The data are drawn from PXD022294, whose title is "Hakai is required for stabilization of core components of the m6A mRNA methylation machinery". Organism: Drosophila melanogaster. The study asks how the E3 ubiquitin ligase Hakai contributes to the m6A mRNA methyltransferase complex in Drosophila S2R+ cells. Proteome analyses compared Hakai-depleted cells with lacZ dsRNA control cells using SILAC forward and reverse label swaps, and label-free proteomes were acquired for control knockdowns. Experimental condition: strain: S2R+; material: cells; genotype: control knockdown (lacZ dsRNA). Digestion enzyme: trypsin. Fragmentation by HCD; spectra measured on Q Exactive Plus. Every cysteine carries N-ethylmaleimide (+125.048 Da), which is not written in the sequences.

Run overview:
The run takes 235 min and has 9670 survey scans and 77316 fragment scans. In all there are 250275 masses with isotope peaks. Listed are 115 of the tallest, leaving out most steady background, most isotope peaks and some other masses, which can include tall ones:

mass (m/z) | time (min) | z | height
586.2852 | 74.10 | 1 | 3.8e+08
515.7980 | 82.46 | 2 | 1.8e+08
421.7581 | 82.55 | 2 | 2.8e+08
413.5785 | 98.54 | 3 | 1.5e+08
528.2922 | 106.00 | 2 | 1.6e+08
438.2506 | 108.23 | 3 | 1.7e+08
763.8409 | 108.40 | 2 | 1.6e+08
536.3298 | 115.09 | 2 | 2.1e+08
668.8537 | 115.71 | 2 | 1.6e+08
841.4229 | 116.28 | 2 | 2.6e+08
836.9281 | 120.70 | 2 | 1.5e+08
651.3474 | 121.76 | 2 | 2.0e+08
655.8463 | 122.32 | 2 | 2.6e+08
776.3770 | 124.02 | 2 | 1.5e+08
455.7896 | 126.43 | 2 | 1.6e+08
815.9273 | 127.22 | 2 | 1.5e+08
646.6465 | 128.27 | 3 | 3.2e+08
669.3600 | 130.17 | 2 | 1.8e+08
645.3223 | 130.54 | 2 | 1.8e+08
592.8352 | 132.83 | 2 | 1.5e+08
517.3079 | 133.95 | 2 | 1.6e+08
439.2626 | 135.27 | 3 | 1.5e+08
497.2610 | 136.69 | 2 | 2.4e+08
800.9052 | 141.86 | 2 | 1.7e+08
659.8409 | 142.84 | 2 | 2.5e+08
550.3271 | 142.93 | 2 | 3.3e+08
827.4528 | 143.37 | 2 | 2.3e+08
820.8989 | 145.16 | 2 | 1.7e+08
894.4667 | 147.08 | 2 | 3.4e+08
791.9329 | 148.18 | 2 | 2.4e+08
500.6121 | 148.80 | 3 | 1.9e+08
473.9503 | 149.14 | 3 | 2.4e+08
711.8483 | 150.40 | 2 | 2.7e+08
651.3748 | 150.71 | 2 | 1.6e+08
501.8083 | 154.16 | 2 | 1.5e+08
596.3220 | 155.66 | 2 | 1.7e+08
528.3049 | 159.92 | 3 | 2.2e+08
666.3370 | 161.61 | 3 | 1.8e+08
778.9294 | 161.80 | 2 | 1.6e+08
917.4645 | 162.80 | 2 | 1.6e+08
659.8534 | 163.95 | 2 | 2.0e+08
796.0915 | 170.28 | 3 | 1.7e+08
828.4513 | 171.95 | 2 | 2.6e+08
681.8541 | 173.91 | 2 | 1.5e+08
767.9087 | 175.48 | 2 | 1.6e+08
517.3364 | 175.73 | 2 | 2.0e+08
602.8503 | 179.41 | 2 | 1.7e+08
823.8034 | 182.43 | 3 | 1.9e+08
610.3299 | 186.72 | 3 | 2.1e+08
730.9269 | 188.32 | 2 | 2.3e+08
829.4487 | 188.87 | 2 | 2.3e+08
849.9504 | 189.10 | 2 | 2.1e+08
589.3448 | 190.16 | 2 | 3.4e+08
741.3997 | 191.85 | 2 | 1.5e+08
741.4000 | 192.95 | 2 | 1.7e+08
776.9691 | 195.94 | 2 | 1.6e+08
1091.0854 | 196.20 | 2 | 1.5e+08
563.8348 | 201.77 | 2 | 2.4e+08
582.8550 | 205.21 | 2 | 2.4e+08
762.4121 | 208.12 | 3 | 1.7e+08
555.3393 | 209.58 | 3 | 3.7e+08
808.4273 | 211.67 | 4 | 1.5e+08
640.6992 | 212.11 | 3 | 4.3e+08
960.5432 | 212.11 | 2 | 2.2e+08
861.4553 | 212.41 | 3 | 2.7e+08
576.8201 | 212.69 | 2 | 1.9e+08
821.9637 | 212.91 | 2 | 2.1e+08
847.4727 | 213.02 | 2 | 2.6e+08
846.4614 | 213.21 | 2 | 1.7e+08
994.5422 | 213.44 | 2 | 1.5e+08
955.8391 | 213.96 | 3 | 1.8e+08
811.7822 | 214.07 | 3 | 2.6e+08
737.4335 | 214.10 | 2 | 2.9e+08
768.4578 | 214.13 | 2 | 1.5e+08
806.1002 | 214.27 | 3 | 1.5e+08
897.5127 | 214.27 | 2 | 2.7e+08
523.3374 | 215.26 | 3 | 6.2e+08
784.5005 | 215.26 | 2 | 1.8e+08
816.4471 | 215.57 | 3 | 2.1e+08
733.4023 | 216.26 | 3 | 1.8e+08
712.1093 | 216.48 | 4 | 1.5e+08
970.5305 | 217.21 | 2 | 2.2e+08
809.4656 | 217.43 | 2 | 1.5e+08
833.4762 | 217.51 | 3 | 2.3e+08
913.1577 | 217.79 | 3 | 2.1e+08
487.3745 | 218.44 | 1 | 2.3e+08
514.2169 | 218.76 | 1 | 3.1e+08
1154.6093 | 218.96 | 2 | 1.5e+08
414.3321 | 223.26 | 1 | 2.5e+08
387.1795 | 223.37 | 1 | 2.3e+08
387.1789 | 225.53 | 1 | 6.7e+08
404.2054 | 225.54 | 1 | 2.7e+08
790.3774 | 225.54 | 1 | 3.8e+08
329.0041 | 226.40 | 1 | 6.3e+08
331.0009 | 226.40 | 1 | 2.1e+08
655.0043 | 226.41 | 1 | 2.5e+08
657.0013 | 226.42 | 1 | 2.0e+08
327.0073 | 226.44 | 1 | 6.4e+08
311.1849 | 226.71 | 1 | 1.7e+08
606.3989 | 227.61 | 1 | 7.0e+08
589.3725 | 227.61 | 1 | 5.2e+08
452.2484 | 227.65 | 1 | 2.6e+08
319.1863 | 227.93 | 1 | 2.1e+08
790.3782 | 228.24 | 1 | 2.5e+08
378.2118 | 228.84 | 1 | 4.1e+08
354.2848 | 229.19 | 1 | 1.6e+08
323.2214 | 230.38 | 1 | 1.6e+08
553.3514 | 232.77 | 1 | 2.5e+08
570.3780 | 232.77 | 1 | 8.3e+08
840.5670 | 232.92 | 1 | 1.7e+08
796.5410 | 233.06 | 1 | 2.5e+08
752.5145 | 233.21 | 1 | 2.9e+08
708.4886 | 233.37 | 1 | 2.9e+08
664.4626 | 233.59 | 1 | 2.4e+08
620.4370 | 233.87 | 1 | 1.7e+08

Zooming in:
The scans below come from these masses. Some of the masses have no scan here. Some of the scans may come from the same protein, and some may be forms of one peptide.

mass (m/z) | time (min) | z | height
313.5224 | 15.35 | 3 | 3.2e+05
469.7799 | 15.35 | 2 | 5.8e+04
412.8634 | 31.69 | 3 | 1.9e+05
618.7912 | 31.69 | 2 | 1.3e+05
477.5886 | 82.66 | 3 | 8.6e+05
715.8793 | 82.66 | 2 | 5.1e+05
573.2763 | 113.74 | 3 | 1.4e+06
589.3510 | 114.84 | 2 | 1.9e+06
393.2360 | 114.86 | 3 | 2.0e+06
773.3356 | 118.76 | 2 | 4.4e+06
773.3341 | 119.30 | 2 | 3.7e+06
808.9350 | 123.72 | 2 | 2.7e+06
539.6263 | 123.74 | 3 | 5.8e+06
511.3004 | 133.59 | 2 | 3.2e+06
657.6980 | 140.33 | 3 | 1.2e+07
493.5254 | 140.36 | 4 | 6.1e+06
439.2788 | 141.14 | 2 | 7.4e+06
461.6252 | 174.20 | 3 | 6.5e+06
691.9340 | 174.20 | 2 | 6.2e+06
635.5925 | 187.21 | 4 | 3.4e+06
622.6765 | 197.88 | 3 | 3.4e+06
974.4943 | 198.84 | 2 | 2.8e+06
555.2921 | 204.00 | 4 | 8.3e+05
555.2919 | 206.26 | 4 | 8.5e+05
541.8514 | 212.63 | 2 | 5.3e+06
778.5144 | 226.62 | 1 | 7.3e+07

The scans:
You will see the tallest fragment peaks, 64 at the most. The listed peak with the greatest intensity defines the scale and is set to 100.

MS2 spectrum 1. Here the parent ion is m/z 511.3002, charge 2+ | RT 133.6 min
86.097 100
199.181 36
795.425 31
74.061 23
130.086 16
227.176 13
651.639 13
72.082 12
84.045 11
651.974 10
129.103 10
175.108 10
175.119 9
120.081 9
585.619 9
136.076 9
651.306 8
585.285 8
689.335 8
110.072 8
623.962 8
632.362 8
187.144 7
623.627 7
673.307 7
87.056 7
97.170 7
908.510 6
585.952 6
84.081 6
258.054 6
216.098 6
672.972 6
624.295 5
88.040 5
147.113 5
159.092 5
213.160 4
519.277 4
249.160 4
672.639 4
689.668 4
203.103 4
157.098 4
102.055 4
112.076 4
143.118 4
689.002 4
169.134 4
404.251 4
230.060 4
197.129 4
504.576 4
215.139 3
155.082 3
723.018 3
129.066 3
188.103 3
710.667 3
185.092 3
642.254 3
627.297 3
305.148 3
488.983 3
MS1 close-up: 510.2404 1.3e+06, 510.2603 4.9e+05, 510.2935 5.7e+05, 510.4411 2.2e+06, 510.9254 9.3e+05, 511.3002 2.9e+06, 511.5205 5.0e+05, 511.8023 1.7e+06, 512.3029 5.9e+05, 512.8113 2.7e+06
Candidates:
1. ILYIDSLGK [very strong, 99%]
Ion assignments: imm. K-NH3 84.081, imm. L/I 86.097, imm. D 88.040, y1-H2O 129.103, y1-NH3 130.086, imm. Y 136.076, y1 147.113, a2 199.181, b2 227.176, y4 404.251, y5 519.277, y6 632.362, y7 795.425, y8 908.510

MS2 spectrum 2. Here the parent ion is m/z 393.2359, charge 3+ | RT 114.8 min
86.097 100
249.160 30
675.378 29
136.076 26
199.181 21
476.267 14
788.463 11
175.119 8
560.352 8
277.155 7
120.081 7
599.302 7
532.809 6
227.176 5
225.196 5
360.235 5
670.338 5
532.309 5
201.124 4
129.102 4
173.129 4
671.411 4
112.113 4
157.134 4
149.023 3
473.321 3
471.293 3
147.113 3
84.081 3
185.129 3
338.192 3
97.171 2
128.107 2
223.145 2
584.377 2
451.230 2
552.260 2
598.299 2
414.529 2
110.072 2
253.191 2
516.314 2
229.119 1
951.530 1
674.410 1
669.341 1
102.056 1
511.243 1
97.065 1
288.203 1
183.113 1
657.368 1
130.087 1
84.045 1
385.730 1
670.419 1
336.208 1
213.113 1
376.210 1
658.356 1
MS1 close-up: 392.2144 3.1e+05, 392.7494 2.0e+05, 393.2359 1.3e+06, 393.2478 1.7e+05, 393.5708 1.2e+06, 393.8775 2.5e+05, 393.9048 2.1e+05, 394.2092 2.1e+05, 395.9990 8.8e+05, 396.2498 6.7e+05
Relative to scan 1, this peptide measures about 156.10 Da heavier. The peaks in common include that scan's b2. Moved by the same mass: that scan's y4 to 560.352 (y5 here), y5 to 675.378 (y6 here), y6 to 788.463 (y7 here), y7 to 951.530 (y8 here).
Candidates:
1. ILYIDSLGKR [very strong, 99%]
Ion assignments: imm. K-NH3 84.081, imm. L/I 86.097, imm. Y 136.076, internal SL-CO 173.129, y1 175.119, internal SL-H2O 183.113, a2 199.181, internal SL 201.124, b2 227.176, internal ID 229.119, internal LY-CO 249.160, internal LY 277.155, y6(2+) 338.192, y3 360.235, y7-H2O(2+) 385.730, y4 473.321, y8(2+) 476.267, y9(2+) 532.809, y5 560.352, y6-H2O 657.368, y6-NH3 658.356, y6 675.378, y7 788.463, y8 951.530

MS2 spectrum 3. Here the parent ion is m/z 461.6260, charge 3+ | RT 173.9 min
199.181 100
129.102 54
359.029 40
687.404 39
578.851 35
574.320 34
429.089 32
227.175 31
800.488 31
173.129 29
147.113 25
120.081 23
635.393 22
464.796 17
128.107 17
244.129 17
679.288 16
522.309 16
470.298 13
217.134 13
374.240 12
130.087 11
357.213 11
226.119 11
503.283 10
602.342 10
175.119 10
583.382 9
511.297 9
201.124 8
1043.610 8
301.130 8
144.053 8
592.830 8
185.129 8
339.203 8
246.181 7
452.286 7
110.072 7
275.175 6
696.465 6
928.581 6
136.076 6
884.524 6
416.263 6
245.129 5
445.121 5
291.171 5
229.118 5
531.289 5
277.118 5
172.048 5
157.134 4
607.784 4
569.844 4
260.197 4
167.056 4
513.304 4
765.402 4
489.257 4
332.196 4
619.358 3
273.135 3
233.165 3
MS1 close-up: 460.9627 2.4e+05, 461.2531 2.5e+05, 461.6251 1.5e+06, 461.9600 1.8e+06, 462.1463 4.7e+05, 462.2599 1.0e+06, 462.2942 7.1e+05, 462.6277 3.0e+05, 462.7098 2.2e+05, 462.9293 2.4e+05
Candidates:
1. LLIDKLLAEGAVK [very strong, 99%]
Ion assignments: y1-H2O 129.102, y1-NH3 130.087, y1 147.113, internal LA-CO 157.134, internal LA 185.129, a2 199.181, internal ID-CO 201.124, b2 227.175, internal ID 229.118, internal DK 244.129, y2 246.181, y4-NH3 357.213, y4 374.240, y9(2+) 464.796, internal LIDK 470.298, y5 503.283, y10-H2O(2+) 513.304, y10(2+) 522.309, y11-H2O(2+) 569.844, y6 574.320, y11(2+) 578.851, b5 583.382, y12(2+) 635.393, y7 687.404, b6 696.465, y8 800.488, y9 928.581, y10 1043.610

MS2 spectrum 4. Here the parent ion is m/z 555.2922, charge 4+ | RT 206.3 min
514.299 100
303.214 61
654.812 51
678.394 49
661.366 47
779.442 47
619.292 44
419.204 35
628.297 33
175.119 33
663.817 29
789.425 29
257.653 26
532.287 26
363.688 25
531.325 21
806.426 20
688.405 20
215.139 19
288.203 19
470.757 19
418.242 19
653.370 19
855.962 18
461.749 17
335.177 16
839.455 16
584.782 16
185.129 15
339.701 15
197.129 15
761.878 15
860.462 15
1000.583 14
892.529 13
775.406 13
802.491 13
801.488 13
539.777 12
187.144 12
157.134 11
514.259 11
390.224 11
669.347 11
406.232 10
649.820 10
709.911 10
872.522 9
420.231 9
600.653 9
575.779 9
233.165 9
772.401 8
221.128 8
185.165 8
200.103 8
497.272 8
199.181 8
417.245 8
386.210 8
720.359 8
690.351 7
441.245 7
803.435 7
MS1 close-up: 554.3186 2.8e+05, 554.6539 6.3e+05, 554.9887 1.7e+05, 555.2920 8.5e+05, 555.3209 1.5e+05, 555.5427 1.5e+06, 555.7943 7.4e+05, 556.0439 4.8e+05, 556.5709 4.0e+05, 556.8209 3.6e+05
Candidates:
1. RFDLHGITCSALTFLDKR [very strong, 99%]
Ion assignments: internal AL-CO 157.134, y1 175.119, internal AL 185.129, internal IT-CO 187.144, internal IT-H2O 197.129, internal IT 215.139, y4-NH3(2+) 257.653, y2 303.214, b5(2+) 335.177, y5(2+) 339.701, b6(2+) 363.688, y6(2+) 390.224, y3 418.242, b3 419.204, b7(2+) 420.231, b8-H2O(2+) 461.749, b8(2+) 470.757, b13(3+) 514.259, y4-NH3 514.299, y4 531.325, b4 532.287, b9-H2O(2+) 575.779, b9(2+) 584.782, y15(3+) 600.653, b10-H2O(2+) 619.292, b10(2+) 628.297, b11-H2O(2+) 654.812, y5-NH3 661.366, b11(2+) 663.817, b5 669.347, y5 678.394, y11(2+) 690.351, b12(2+) 720.359, b13-H2O(2+) 761.878, y13(2+) 775.406, y6 779.442, b7 839.455, y7 892.529
Apparently also in the isolation window: VKIEAFLAQFPELR (3+, m/z 554.32): y2 288.203, y3 417.245, b6 688.405, y6 789.425, b7 801.488, y7 860.462, b8 872.522, b9 1000.583

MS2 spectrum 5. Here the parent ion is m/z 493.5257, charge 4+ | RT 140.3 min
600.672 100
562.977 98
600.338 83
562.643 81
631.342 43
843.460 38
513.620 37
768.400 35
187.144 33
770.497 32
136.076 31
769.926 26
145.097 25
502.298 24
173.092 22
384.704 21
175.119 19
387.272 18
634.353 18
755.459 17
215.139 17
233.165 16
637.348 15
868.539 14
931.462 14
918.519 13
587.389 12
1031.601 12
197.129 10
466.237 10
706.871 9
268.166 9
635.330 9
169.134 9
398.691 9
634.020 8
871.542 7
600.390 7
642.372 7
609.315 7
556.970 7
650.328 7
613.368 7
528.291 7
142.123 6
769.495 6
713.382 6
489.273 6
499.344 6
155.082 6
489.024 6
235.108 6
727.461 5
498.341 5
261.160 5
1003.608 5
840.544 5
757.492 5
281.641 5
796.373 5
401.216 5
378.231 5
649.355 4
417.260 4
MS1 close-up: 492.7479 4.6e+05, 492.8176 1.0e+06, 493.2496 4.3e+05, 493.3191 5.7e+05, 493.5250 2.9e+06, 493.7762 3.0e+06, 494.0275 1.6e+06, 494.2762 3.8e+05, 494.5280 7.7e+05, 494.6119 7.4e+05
Candidates:
1. ATLFLRPQIYHEDIVR [very strong, 99%]
Ion assignments: imm. Y 136.076, a2 145.097, b2-H2O 155.082, b2 173.092, y1 175.119, internal TL-CO 187.144, internal TL-H2O 197.129, internal TL 215.139, internal LF-CO 233.165, internal LF 261.160, b3-H2O 268.166, y6(2+) 384.704, y3 387.272, internal FLR 417.260, y7(2+) 466.237, precursor-H2O(4+) 489.024, precursor-NH3(4+) 489.273, y4 502.298, y12(3+) 513.620, y13(3+) 562.643, y13(3+) isotope 562.977, y14(3+) 600.338, y14(3+) isotope 600.672, y5 631.342, y15(3+) 634.020, y15(3+) isotope 634.353, y10(2+) 635.330, y11(2+) 713.382, y6 768.400, y12(2+) 769.926, y13(2+) 843.460, y7 931.462

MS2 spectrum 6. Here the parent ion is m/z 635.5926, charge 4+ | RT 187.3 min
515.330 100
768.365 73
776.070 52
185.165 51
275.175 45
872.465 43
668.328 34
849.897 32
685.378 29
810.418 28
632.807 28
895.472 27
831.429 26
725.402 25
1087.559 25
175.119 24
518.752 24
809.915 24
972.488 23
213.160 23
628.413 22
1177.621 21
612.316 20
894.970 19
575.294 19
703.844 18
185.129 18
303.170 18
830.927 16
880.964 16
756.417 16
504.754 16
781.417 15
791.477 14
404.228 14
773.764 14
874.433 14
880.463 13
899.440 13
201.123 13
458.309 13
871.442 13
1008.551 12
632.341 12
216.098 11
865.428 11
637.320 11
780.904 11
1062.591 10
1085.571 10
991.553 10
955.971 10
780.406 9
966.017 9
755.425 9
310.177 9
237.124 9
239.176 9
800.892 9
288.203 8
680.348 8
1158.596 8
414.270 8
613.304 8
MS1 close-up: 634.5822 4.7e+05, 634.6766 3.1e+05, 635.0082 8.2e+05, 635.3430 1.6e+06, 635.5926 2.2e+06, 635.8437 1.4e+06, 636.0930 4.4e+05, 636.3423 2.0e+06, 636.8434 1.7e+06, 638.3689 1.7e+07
Candidates:
1. IVPGFGREPSAHLDAAEYLGGIIR as its M+1 isotope [strong, 90%]
Ion assignments: y1 175.119, a2 185.165, b2 213.160, y2 288.203, y4 458.309, y5 515.330, y6 628.413, y22(3+) 776.070, y7 791.477, b16(2+) 809.915, b16(2+) isotope 810.418, b18(2+) 955.971, y9 991.553, y10 1062.591, y11 1177.621

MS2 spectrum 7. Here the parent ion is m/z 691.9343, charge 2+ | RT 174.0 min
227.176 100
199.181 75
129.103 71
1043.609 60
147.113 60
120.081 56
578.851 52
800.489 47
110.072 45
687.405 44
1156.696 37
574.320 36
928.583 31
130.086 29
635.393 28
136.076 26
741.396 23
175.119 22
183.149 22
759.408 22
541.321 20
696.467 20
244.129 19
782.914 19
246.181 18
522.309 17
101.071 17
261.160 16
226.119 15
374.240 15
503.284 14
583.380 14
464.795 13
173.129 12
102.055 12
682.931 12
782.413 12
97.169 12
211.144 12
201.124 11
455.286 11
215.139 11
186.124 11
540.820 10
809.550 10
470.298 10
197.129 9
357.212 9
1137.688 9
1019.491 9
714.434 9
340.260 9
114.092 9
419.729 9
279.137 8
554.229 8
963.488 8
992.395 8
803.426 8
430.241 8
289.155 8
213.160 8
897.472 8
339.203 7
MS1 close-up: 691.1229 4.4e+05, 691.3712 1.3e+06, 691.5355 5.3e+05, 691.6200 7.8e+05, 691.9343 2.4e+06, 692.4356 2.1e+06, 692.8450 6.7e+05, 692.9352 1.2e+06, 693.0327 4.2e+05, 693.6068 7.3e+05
Same neutral mass as scan 3, at another charge and at about the same time. Recurring here: scan 3's y7, y8, y9, y9(2+), y10, y10(2+), y11(2+) and y12(2+).
Candidates:
1. LLIDKLLAEGAVK [very strong, 99%]
Ion assignments: imm. E 102.055, y1-H2O 129.103, y1-NH3 130.086, y1 147.113, a2 199.181, b2 227.176, internal DK 244.129, y2 246.181, b3 340.260, y4-NH3 357.212, y4 374.240, b4 455.286, y9(2+) 464.795, internal LIDK 470.298, y5 503.284, y10(2+) 522.309, y6 574.320, y11(2+) 578.851, b5 583.380, y12(2+) 635.393, precursor-H2O(2+) 682.931, y7 687.405, b6 696.467, y8 800.489, b7 809.550, y9 928.583, y10 1043.609, b11 1137.688, y11 1156.696

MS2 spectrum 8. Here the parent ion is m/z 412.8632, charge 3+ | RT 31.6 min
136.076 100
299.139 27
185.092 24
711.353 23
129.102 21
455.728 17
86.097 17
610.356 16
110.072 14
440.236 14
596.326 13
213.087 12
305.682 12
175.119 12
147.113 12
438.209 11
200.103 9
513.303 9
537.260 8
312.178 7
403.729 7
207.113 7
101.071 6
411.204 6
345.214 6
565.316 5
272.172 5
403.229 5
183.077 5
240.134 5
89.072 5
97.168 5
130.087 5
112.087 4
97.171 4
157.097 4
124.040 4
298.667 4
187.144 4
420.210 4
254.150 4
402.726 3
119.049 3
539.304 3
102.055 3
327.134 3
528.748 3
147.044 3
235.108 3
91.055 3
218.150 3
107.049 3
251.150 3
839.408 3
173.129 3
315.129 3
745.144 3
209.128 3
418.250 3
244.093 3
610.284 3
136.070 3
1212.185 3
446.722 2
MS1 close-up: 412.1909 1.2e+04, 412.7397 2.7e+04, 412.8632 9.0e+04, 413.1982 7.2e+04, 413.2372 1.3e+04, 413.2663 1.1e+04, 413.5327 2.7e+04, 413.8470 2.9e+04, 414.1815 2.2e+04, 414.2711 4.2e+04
Candidates:
1. YYAQDGVQHR [very strong, 99%]
Ion assignments: imm. Q 101.071, imm. H 110.072, imm. R-NH3 112.087, internal GV-CO 129.102, imm. Y 136.076, internal GV 157.097, y1 175.119, internal AQ 200.103, internal YA-CO 207.113, internal YA 235.108, internal QD 244.093, y5(2+) 298.667, a2 299.139, y2 312.178, internal AQD 315.129, b2 327.134, y7-H2O(2+) 411.204, y7(2+) 420.210, y3 440.236, y8-H2O(2+) 446.722, y8(2+) 455.728, y9-NH3(2+) 528.748, y9(2+) 537.260, y4 539.304, y5 596.326, y6 711.353, y7 839.408

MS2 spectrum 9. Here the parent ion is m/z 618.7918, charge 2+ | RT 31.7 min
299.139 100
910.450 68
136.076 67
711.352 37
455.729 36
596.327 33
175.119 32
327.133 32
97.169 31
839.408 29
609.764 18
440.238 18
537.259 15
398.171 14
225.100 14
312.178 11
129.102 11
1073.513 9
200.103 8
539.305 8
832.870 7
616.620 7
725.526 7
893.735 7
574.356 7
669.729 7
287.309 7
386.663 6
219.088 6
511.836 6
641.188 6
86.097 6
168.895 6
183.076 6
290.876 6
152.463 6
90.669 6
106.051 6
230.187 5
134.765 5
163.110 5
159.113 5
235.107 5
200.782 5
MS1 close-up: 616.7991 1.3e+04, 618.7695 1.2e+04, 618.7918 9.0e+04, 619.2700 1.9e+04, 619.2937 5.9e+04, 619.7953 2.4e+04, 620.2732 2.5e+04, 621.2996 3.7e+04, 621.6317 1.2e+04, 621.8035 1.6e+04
Same neutral mass as scan 8, in a different charge state and at about the same time. Shared peaks include scan 8's y2, y3, y4, y5, y6, y7, y8(2+) and y9(2+).
Candidates:
1. YYAQDGVQHR [very strong, 99%]
Ion assignments: imm. Y 136.076, y1 175.119, internal AQ 200.103, internal YA 235.107, a2 299.139, y2 312.178, b2 327.133, b3 398.171, y3 440.238, y8(2+) 455.729, y9(2+) 537.259, y4 539.305, y5 596.327, y6 711.352, y7 839.408, y8 910.450, y9 1073.513

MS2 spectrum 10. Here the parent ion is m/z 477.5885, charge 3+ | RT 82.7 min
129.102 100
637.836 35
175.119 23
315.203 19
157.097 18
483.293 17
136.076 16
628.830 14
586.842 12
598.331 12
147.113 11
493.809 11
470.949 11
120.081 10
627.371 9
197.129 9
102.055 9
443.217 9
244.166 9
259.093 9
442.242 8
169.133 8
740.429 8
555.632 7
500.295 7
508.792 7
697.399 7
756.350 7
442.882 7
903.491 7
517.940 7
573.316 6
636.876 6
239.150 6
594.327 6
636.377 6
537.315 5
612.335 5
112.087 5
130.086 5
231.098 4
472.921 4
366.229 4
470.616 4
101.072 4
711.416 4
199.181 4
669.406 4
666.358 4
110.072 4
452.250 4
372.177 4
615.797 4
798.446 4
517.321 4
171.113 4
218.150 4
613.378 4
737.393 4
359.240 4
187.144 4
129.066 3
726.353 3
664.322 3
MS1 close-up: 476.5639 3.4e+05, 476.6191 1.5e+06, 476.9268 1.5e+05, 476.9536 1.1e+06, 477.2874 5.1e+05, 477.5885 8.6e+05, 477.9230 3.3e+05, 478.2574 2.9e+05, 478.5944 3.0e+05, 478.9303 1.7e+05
Candidates:
1. GVEELYKEPAPAK [very strong, 99%]
Ion assignments: imm. E 102.055, a2 129.102, y1-NH3 130.086, imm. Y 136.076, y1 147.113, b2 157.097, y2 218.150, internal EE-CO 231.098, internal EE 259.093, y3 315.203, internal EEL 372.177, y8(2+) 452.250, y5 483.293, y9(2+) 508.792, y10(2+) 573.316, y6-H2O 594.327, y6 612.335, y11-H2O(2+) 628.830, y11(2+) 637.836, y7 740.429, y8 903.491
Apparently also in the isolation window: VRADVGVTLSVRR (3+, m/z 476.62): y1 175.119, b4 442.242, y4 517.321, b6 598.331, b7 697.399, b8 798.446

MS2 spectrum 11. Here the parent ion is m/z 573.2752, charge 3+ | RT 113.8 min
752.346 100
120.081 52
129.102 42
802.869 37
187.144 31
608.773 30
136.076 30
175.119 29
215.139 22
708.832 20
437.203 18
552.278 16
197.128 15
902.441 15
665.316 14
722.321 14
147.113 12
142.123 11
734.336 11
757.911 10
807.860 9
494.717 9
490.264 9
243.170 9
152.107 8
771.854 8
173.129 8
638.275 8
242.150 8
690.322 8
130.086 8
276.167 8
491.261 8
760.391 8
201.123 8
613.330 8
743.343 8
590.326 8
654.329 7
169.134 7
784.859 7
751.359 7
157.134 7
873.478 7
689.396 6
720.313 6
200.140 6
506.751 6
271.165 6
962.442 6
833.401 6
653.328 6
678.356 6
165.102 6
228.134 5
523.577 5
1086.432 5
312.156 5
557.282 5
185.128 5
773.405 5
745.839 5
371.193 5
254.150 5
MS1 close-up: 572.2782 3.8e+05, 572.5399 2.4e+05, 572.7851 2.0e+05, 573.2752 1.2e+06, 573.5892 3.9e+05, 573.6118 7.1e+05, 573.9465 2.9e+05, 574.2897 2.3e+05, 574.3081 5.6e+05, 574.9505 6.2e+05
Candidates:
1. LTSSILDDCRANER [very strong, 99%]
Ion assignments: internal SI-CO 173.129, y1 175.119, a2 187.144, b2-H2O 197.128, internal SI 201.123, b2 215.139, b4-H2O 371.193, y6(2+) 437.203, y7(2+) 494.717, y9(2+) 608.773, y10(2+) 665.316, y11(2+) 708.832, y12-H2O(2+) 743.343, y12(2+) 752.346, y13(2+) 802.869, y8-NH3 1086.432

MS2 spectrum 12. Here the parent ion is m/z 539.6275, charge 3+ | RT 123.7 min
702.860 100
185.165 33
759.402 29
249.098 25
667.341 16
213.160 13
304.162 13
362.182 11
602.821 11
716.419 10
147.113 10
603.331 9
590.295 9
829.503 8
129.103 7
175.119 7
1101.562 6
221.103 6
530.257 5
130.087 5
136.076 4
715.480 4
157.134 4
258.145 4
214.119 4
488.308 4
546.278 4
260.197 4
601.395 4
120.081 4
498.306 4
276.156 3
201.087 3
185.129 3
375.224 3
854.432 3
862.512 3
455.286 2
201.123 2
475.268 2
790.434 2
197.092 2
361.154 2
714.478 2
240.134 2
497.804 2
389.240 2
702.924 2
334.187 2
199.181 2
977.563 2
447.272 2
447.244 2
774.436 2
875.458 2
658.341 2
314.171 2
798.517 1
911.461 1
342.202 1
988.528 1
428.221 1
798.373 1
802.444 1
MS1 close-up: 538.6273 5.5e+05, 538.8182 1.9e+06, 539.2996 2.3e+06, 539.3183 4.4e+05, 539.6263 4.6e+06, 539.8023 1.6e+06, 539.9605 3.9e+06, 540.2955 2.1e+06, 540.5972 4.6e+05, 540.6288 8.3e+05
Candidates:
1. VLAELYLREPEER [very strong, 99%]
Ion assignments: imm. Y 136.076, internal LA-CO 157.134, y1 175.119, internal LA 185.129, a2 185.165, internal AE 201.087, b2 213.160, y2 304.162, internal LAE 314.171, y4 530.257, y8(2+) 546.278, y9(2+) 602.821, y10-H2O(2+) 658.341, y10(2+) 667.341, y11(2+) 702.860, y12(2+) 759.402, y6-NH3 798.373, y7-NH3 911.461

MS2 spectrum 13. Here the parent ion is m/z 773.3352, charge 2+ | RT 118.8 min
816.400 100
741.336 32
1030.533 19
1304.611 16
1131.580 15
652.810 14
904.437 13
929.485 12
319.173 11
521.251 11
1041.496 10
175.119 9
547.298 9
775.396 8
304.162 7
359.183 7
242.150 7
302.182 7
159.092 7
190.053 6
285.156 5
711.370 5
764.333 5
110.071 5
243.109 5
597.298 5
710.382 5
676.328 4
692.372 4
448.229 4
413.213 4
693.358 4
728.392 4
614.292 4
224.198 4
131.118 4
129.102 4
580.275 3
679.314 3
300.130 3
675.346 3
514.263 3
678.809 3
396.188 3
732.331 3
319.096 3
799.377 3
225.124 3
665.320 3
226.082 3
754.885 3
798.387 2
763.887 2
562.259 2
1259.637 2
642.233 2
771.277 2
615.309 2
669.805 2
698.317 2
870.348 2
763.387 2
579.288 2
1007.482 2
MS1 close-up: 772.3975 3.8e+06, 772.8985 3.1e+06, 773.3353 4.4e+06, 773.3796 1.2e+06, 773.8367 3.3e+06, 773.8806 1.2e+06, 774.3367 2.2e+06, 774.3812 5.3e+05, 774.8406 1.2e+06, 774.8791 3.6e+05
Candidates:
1. [+42.0106]-M[+15.9949]EWHEVELDGSR [very strong, 99%]
Ion assignments: imm. H 110.071, imm. W 159.092, y1 175.119, b1 190.053, b2 319.096, y3 319.173, y9(2+) 521.251, y10(2+) 614.292, b4 642.233, y11-H2O(2+) 669.805, y6 676.328, y11(2+) 678.809, y11(2+) isotope 679.314, precursor-CH4SO(2+) 741.336, precursor-H2O(2+) 764.333, b5 771.277, y7 775.396, b6 870.348, y8 904.437, y9 1041.496

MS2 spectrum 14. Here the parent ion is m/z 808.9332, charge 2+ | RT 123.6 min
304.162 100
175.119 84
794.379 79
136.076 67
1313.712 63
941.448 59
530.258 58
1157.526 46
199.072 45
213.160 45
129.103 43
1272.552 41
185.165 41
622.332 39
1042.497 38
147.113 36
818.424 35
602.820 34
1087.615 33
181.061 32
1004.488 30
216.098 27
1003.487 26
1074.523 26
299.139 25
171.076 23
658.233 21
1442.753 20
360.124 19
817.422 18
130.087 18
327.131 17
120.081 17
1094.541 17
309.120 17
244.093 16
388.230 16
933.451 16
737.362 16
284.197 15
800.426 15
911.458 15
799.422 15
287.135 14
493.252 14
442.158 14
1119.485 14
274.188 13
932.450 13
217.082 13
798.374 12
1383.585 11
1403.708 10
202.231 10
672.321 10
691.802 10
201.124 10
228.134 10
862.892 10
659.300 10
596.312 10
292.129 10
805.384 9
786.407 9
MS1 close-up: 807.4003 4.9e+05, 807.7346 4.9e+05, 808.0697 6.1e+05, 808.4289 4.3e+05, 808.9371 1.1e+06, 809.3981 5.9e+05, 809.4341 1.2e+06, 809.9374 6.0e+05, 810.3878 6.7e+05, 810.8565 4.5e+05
The same neutral mass as scan 12, in a different charge state and at about the same time. The peaks in common include scan 12's b2, y1, y2, y4 and y9(2+).
Candidates:
1. VLAELYLREPEER [very strong, 99%]
Ion assignments: imm. Y 136.076, y1 175.119, a2 185.165, b2 213.160, b3 284.197, y2-NH3 287.135, y2 304.162, y4 530.258, y9(2+) 602.820, y5 659.300, y6-NH3 798.374, precursor-NH3(2+) 800.426, y7-NH3 911.458, y8-NH3 1074.523, b9 1087.615, b11 1313.712, b12 1442.753

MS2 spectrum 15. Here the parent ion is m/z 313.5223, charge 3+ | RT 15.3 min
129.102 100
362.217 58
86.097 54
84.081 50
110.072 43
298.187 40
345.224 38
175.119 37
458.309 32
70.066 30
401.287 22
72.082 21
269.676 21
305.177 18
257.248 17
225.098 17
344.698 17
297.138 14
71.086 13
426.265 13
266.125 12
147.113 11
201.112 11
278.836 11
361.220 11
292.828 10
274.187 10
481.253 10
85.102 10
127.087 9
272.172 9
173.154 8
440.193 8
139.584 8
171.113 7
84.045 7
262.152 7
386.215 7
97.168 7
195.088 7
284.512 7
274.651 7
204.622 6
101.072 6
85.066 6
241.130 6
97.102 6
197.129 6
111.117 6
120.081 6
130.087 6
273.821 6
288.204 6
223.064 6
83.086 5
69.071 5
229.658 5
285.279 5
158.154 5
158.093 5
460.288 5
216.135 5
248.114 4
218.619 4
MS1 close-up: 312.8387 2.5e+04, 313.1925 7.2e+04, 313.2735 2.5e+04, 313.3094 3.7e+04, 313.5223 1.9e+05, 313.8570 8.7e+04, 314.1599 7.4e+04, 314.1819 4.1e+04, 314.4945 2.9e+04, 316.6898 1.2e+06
Candidates:
1. SKGAHLAVR [very strong, 99%]
Ion assignments: imm. V 72.082, imm. K-NH3 84.081, imm. L/I 86.097, imm. H 110.072, y1-NH3 158.093, y1 175.119, b2 216.135, y4(2+) 229.658, b5(2+) 241.130, internal GAH 266.125, y2 274.187, y8(3+) 284.512, y5(2+) 298.187, y3 345.224, y7(2+) 362.217, y8(2+) 426.265, y4 458.309, b5 481.253

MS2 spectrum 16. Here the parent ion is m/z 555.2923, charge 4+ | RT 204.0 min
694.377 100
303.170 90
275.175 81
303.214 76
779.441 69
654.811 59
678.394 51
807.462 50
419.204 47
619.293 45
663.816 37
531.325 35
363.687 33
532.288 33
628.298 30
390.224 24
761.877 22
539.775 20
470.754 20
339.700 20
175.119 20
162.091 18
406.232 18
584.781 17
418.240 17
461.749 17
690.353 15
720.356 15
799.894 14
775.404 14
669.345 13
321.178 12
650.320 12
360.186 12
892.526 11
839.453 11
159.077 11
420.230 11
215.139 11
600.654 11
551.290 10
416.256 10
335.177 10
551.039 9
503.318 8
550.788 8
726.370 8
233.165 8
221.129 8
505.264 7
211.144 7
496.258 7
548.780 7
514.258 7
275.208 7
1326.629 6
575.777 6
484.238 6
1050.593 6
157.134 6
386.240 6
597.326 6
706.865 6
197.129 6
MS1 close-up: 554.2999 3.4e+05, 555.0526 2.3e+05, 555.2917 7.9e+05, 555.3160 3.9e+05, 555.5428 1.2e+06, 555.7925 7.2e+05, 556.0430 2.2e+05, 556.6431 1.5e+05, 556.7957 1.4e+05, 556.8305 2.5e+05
Same precursor as scan 4, but 2 min earlier. Shared peaks include that scan's y5, y5(2+), y6, y6(2+), y7, y11(2+), y13(2+) and y15(3+).
Candidates:
1. RFDLHGITCSALTFLDKR [very strong, 99%]
Ion assignments: internal SA 159.077, y1 175.119, internal IT-H2O 197.129, internal IT 215.139, y2 303.214, b5(2+) 335.177, y5(2+) 339.700, b6(2+) 363.687, y6(2+) 390.224, y3 418.240, b3 419.204, b7(2+) 420.230, b8-H2O(2+) 461.749, b8(2+) 470.754, b13(3+) 514.258, y4 531.325, b4 532.288, precursor-H2O(4+) 550.788, precursor-NH3(4+) 551.039, precursor-NH3(4+) isotope 551.290, b9-H2O(2+) 575.777, b9(2+) 584.781, y15(3+) 600.654, b10-H2O(2+) 619.293, b10(2+) 628.298, b11-H2O(2+) 654.811, b11(2+) 663.816, b5 669.345, y5 678.394, y11(2+) 690.353, b12(2+) 720.356, b6 726.370, b13-H2O(2+) 761.877, y13(2+) 775.404, y6 779.441, b7 839.453, y7 892.526, y9 1050.593, b11 1326.629

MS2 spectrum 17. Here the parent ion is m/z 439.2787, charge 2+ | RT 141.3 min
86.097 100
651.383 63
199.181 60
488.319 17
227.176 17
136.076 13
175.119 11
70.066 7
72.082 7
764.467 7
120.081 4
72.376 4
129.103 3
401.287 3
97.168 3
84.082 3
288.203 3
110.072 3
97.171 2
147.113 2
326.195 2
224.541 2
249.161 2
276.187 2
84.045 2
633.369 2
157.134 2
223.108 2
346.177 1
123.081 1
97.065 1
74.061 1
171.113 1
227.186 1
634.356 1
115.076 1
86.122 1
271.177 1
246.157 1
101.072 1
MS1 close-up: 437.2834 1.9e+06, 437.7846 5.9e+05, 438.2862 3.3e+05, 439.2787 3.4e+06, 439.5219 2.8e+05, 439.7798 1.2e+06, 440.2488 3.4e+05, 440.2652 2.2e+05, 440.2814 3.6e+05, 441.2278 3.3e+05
Candidates:
1. LLYSLLR [very strong, 98%]
Ion assignments: imm. L/I 86.097, imm. Y 136.076, y1 175.119, a2 199.181, b2 227.176, y2-NH3 271.177, y2 288.203, y5(2+) 326.195, y3 401.287, y4 488.319, y5-H2O 633.369, y5-NH3 634.356, y5 651.383, y6 764.467

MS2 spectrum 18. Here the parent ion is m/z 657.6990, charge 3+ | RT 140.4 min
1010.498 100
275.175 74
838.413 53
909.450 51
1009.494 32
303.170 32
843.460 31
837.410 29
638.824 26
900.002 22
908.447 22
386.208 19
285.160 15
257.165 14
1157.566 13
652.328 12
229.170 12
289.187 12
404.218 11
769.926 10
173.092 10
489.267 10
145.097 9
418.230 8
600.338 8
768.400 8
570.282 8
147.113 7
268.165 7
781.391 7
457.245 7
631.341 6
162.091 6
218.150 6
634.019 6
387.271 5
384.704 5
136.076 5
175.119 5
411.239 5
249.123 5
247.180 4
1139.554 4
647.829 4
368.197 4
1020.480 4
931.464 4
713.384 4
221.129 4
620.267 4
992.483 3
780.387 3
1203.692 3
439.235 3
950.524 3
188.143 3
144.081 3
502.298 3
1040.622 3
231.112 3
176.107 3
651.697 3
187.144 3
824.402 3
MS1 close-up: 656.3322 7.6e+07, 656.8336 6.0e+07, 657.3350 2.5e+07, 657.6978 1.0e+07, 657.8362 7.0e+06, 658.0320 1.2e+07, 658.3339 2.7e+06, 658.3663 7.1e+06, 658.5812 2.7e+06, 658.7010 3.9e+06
Same neutral mass as scan 5, at another charge and at about the same time. Recurring here: scan 5's y6, y6(2+), y7, y11(2+), y12(2+), y13(2+), y14(3+) and y15(3+).
Candidates:
1. ATLFLRPQIYHEDIVR [very strong, 99%]
Ion assignments: imm. Y 136.076, a2 145.097, b2 173.092, y1 175.119, b3-H2O 268.165, y6(2+) 384.704, y3 387.271, y4 502.298, y14(3+) 600.338, y5 631.341, y15(3+) 634.019, precursor-H2O(3+) 651.697, y11(2+) 713.384, y6 768.400, y12(2+) 769.926, y13(2+) 843.460, y14(2+) 900.002, y7 931.464, y15(2+) 950.524, b9 1040.622, b10 1203.692

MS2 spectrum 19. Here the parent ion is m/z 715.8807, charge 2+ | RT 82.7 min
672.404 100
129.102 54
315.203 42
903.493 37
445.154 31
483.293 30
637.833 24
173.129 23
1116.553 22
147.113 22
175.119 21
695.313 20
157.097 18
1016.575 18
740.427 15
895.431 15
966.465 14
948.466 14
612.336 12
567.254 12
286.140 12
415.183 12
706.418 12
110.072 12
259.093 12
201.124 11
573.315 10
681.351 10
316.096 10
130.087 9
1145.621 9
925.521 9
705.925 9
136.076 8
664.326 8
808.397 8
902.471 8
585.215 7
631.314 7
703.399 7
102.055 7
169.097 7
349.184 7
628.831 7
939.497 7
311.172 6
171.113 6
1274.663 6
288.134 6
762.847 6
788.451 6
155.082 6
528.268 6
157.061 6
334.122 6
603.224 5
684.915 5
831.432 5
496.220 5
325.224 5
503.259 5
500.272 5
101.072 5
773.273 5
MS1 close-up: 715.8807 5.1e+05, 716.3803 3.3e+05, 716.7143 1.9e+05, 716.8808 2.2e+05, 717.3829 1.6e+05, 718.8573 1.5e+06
Same neutral mass as scan 10, at another charge and at about the same time. The peaks in common include scan 10's y1, y3, y5, y6, y7, y8, y10(2+) and y11(2+).
Candidates:
1. GVEELYKEPAPAK [very strong, 99%]
Ion assignments: imm. E 102.055, a2 129.102, y1-NH3 130.087, imm. Y 136.076, y1 147.113, b2 157.097, internal PA 169.097, y2-NH3 201.124, internal EE 259.093, b3 286.140, y3 315.203, b4 415.183, y5 483.293, a5 500.272, b5 528.268, y10(2+) 573.315, y6 612.336, y11-H2O(2+) 628.831, y11(2+) 637.833, y7 740.427, y8 903.493, b8 948.466, y9 1016.575, b10 1116.553, y10 1145.621, y11 1274.663
Apparently also in the isolation window: EWM[+15.9949]ASIQAM[+15.9949]SSR (2+, m/z 714.81): y1 175.119, y3 349.184, y4 496.220, y5 567.254, y6 695.313, y7 808.397, y8 895.431, y9 966.465

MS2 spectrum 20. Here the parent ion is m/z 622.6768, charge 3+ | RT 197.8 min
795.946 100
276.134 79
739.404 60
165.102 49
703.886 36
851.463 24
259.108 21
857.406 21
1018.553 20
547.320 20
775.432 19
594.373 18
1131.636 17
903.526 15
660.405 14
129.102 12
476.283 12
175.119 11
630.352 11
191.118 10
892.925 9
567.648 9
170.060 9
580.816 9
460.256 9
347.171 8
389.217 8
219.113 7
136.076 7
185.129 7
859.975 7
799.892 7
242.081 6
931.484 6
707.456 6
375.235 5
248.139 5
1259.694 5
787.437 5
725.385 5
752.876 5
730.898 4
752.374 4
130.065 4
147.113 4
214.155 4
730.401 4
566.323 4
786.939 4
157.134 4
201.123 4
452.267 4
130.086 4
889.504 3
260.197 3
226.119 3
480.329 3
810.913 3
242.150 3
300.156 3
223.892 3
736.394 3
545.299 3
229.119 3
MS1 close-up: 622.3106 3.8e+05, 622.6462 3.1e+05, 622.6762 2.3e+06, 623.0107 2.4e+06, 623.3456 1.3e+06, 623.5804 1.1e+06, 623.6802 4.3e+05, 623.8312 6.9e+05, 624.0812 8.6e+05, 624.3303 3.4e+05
Candidates:
1. FQIAFQLDKDLATSLR [very strong, 99%]
Ion assignments: internal IA-CO 157.134, y1 175.119, internal IA 185.129, internal AF-CO 191.118, internal SL 201.123, internal QI-CO 214.155, internal AF 219.113, internal LD 229.119, internal QI 242.150, a2 248.139, b2-NH3 259.108, b2 276.134, internal DLA 300.156, internal AFQ 347.171, y3 375.235, b3 389.217, y8(2+) 452.267, b4 460.256, y4 476.283, y5 547.320, y10(2+) 566.323, y11(2+) 630.352, y6 660.405, y12(2+) 703.886, y13-H2O(2+) 730.401, y13-NH3(2+) 730.898, y13(2+) 739.404, y7 775.432, y14-H2O(2+) 786.939, y14-NH3(2+) 787.437, y14(2+) 795.946, y15-NH3(2+) 851.463, y15(2+) 859.975, y8 903.526, y9 1018.553, y10 1131.636, y11 1259.694

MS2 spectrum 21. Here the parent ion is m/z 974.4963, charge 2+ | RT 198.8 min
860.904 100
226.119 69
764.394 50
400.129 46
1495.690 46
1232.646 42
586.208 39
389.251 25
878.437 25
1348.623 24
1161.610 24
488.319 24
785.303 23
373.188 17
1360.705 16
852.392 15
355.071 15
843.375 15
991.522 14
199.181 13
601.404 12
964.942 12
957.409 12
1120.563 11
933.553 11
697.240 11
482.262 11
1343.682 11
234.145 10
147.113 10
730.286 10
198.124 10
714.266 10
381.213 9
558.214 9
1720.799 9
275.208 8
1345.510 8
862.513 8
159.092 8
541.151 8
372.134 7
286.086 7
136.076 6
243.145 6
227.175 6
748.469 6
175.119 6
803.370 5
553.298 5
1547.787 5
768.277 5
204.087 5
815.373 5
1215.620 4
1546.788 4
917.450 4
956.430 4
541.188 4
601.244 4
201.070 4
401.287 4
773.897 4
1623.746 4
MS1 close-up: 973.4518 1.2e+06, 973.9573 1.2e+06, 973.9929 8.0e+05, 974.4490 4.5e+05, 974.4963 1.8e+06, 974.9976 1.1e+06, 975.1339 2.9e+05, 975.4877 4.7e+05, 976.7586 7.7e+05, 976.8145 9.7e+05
Candidates:
1. LLPQFCELNPNATFSK as its M+1 isotope [strong, 90%]
Ion assignments: y1 147.113, a2 199.181, b2 227.175, y2 234.145, internal PQF 373.188, y3 381.213, y4 482.262, y5 553.298, internal PQFC 601.244, internal PQFCE 730.286, y7 764.394, y13-H2O(2+) 803.370, internal PQFCEL 843.375, y14-NH3(2+) 852.392, y14(2+) 860.904, y8 878.437, y15(2+) 917.450, y9 991.522, y10 1120.563, y11 1348.623, y12 1495.690, y13 1623.746, y14 1720.799

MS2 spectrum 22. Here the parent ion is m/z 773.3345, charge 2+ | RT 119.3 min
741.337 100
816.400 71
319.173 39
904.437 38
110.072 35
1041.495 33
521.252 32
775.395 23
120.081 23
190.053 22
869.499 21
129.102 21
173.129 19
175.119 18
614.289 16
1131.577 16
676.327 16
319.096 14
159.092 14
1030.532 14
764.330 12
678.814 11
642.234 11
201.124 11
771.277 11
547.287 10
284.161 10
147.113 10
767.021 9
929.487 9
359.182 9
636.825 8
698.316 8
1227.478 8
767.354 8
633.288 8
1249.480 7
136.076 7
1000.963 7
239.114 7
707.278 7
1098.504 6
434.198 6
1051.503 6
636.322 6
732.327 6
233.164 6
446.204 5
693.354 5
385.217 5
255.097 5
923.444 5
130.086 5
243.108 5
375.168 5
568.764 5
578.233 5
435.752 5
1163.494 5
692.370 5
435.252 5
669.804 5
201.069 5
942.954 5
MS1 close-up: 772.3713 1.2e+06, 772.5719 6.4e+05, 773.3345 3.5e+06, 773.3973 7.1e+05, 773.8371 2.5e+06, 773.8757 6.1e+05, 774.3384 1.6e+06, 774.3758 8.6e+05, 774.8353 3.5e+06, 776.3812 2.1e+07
The same precursor as scan 13. Recurring here: scan 13's y3, y6, y7, y8, y9, y9(2+), y10(2+) and y11(2+).
Candidates:
1. [+42.0106]-M[+15.9949]EWHEVELDGSR [very strong, 99%]
Ion assignments: imm. H 110.072, imm. W 159.092, y1 175.119, b1 190.053, b2-CH4SO 255.097, b2 319.096, y3 319.173, y4 434.198, y9(2+) 521.252, y5 547.287, b4-CH4SO 578.233, y10(2+) 614.289, b4 642.234, y11-H2O(2+) 669.804, y6 676.327, y11(2+) 678.814, b5-CH4SO 707.278, precursor-CH4SO(2+) 741.337, precursor-H2O(2+) 764.330, b5 771.277, y7 775.395, y8 904.437, y9 1041.495, b9-CH4SO 1163.494

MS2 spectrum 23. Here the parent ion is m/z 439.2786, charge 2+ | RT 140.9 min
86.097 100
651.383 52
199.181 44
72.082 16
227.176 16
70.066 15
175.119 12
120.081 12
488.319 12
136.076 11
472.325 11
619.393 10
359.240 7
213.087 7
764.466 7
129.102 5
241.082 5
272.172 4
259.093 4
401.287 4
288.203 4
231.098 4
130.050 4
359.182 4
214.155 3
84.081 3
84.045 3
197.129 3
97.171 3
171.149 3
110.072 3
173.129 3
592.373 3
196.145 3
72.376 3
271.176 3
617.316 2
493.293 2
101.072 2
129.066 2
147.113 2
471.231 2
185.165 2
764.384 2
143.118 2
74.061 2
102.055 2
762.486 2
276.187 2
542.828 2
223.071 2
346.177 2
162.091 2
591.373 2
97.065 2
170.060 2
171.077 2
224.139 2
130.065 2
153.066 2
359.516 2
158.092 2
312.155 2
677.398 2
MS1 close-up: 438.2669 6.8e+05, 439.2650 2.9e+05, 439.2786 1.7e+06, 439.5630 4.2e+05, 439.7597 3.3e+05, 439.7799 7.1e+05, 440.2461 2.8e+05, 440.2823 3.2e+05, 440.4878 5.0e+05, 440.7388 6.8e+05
The same precursor as scan 17 and at about the same time. The peaks in common include scan 17's b2, y1, y2, y3, y4, y5 and y6.
Candidates:
1. LLYSLLR [strong, 95%]
Ion assignments: imm. L/I 86.097, imm. Y 136.076, y1-NH3 158.092, y1 175.119, a2 199.181, b2 227.176, y2-NH3 271.176, y2 288.203, y3 401.287, y4 488.319, y5 651.383, y6 764.466

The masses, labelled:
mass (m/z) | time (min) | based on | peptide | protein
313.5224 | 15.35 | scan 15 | SKGAHLAVR | Elys
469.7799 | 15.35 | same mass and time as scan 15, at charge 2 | SKGAHLAVR | Elys
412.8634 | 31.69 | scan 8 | YYAQDGVQHR | Elys
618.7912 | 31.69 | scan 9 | YYAQDGVQHR | Elys
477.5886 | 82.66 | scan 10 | GVEELYKEPAPAK | Elys
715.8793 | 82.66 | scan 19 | GVEELYKEPAPAK | Elys
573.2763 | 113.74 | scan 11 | LTSSILDDCRANER | Elys
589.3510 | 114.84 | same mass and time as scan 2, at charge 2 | ILYIDSLGKR | Elys
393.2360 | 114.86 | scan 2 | ILYIDSLGKR | Elys
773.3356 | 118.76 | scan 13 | [+42.0106]-M[+15.9949]EWHEVELDGSR | Elys
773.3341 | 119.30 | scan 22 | [+42.0106]-M[+15.9949]EWHEVELDGSR | Elys
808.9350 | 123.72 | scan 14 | VLAELYLREPEER | Elys
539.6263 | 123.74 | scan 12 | VLAELYLREPEER | Elys
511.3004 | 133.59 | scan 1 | ILYIDSLGK | Elys
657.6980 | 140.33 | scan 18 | ATLFLRPQIYHEDIVR | Elys
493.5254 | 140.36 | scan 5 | ATLFLRPQIYHEDIVR | Elys
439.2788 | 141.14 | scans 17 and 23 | LLYSLLR | Elys
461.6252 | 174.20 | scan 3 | LLIDKLLAEGAVK | Elys
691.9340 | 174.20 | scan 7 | LLIDKLLAEGAVK | Elys
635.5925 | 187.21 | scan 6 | IVPGFGREPSAHLDAAEYLGGIIR as its M+1 isotope | Elys
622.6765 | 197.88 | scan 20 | FQIAFQLDKDLATSLR | Elys
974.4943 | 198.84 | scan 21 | LLPQFCELNPNATFSK as its M+1 isotope | Elys
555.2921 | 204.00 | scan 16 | RFDLHGITCSALTFLDKR | Elys
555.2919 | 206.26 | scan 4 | RFDLHGITCSALTFLDKR | Elys
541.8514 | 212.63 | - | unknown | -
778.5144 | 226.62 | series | probably an ethoxylated polymer, one of a series 44.026 Da apart in neutral mass | -

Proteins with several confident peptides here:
- Scans 1, 2, 3, 4, 5, 6, 7, 8, 9, 10, 11, 12, 13, 14, 15, 16, 17, 18, 19, 20, 21, 22 and 23: 15 peptides of Protein ELYS homolog (Elys, Q9VWE6). These scans cover residues 1-12, 20-43, 142-159, 236-244, 485-494, 504-519, 522-537, 647-660, 713-722, 770-785, 798-810, 819-831 and 893-912 of its 2111 residues.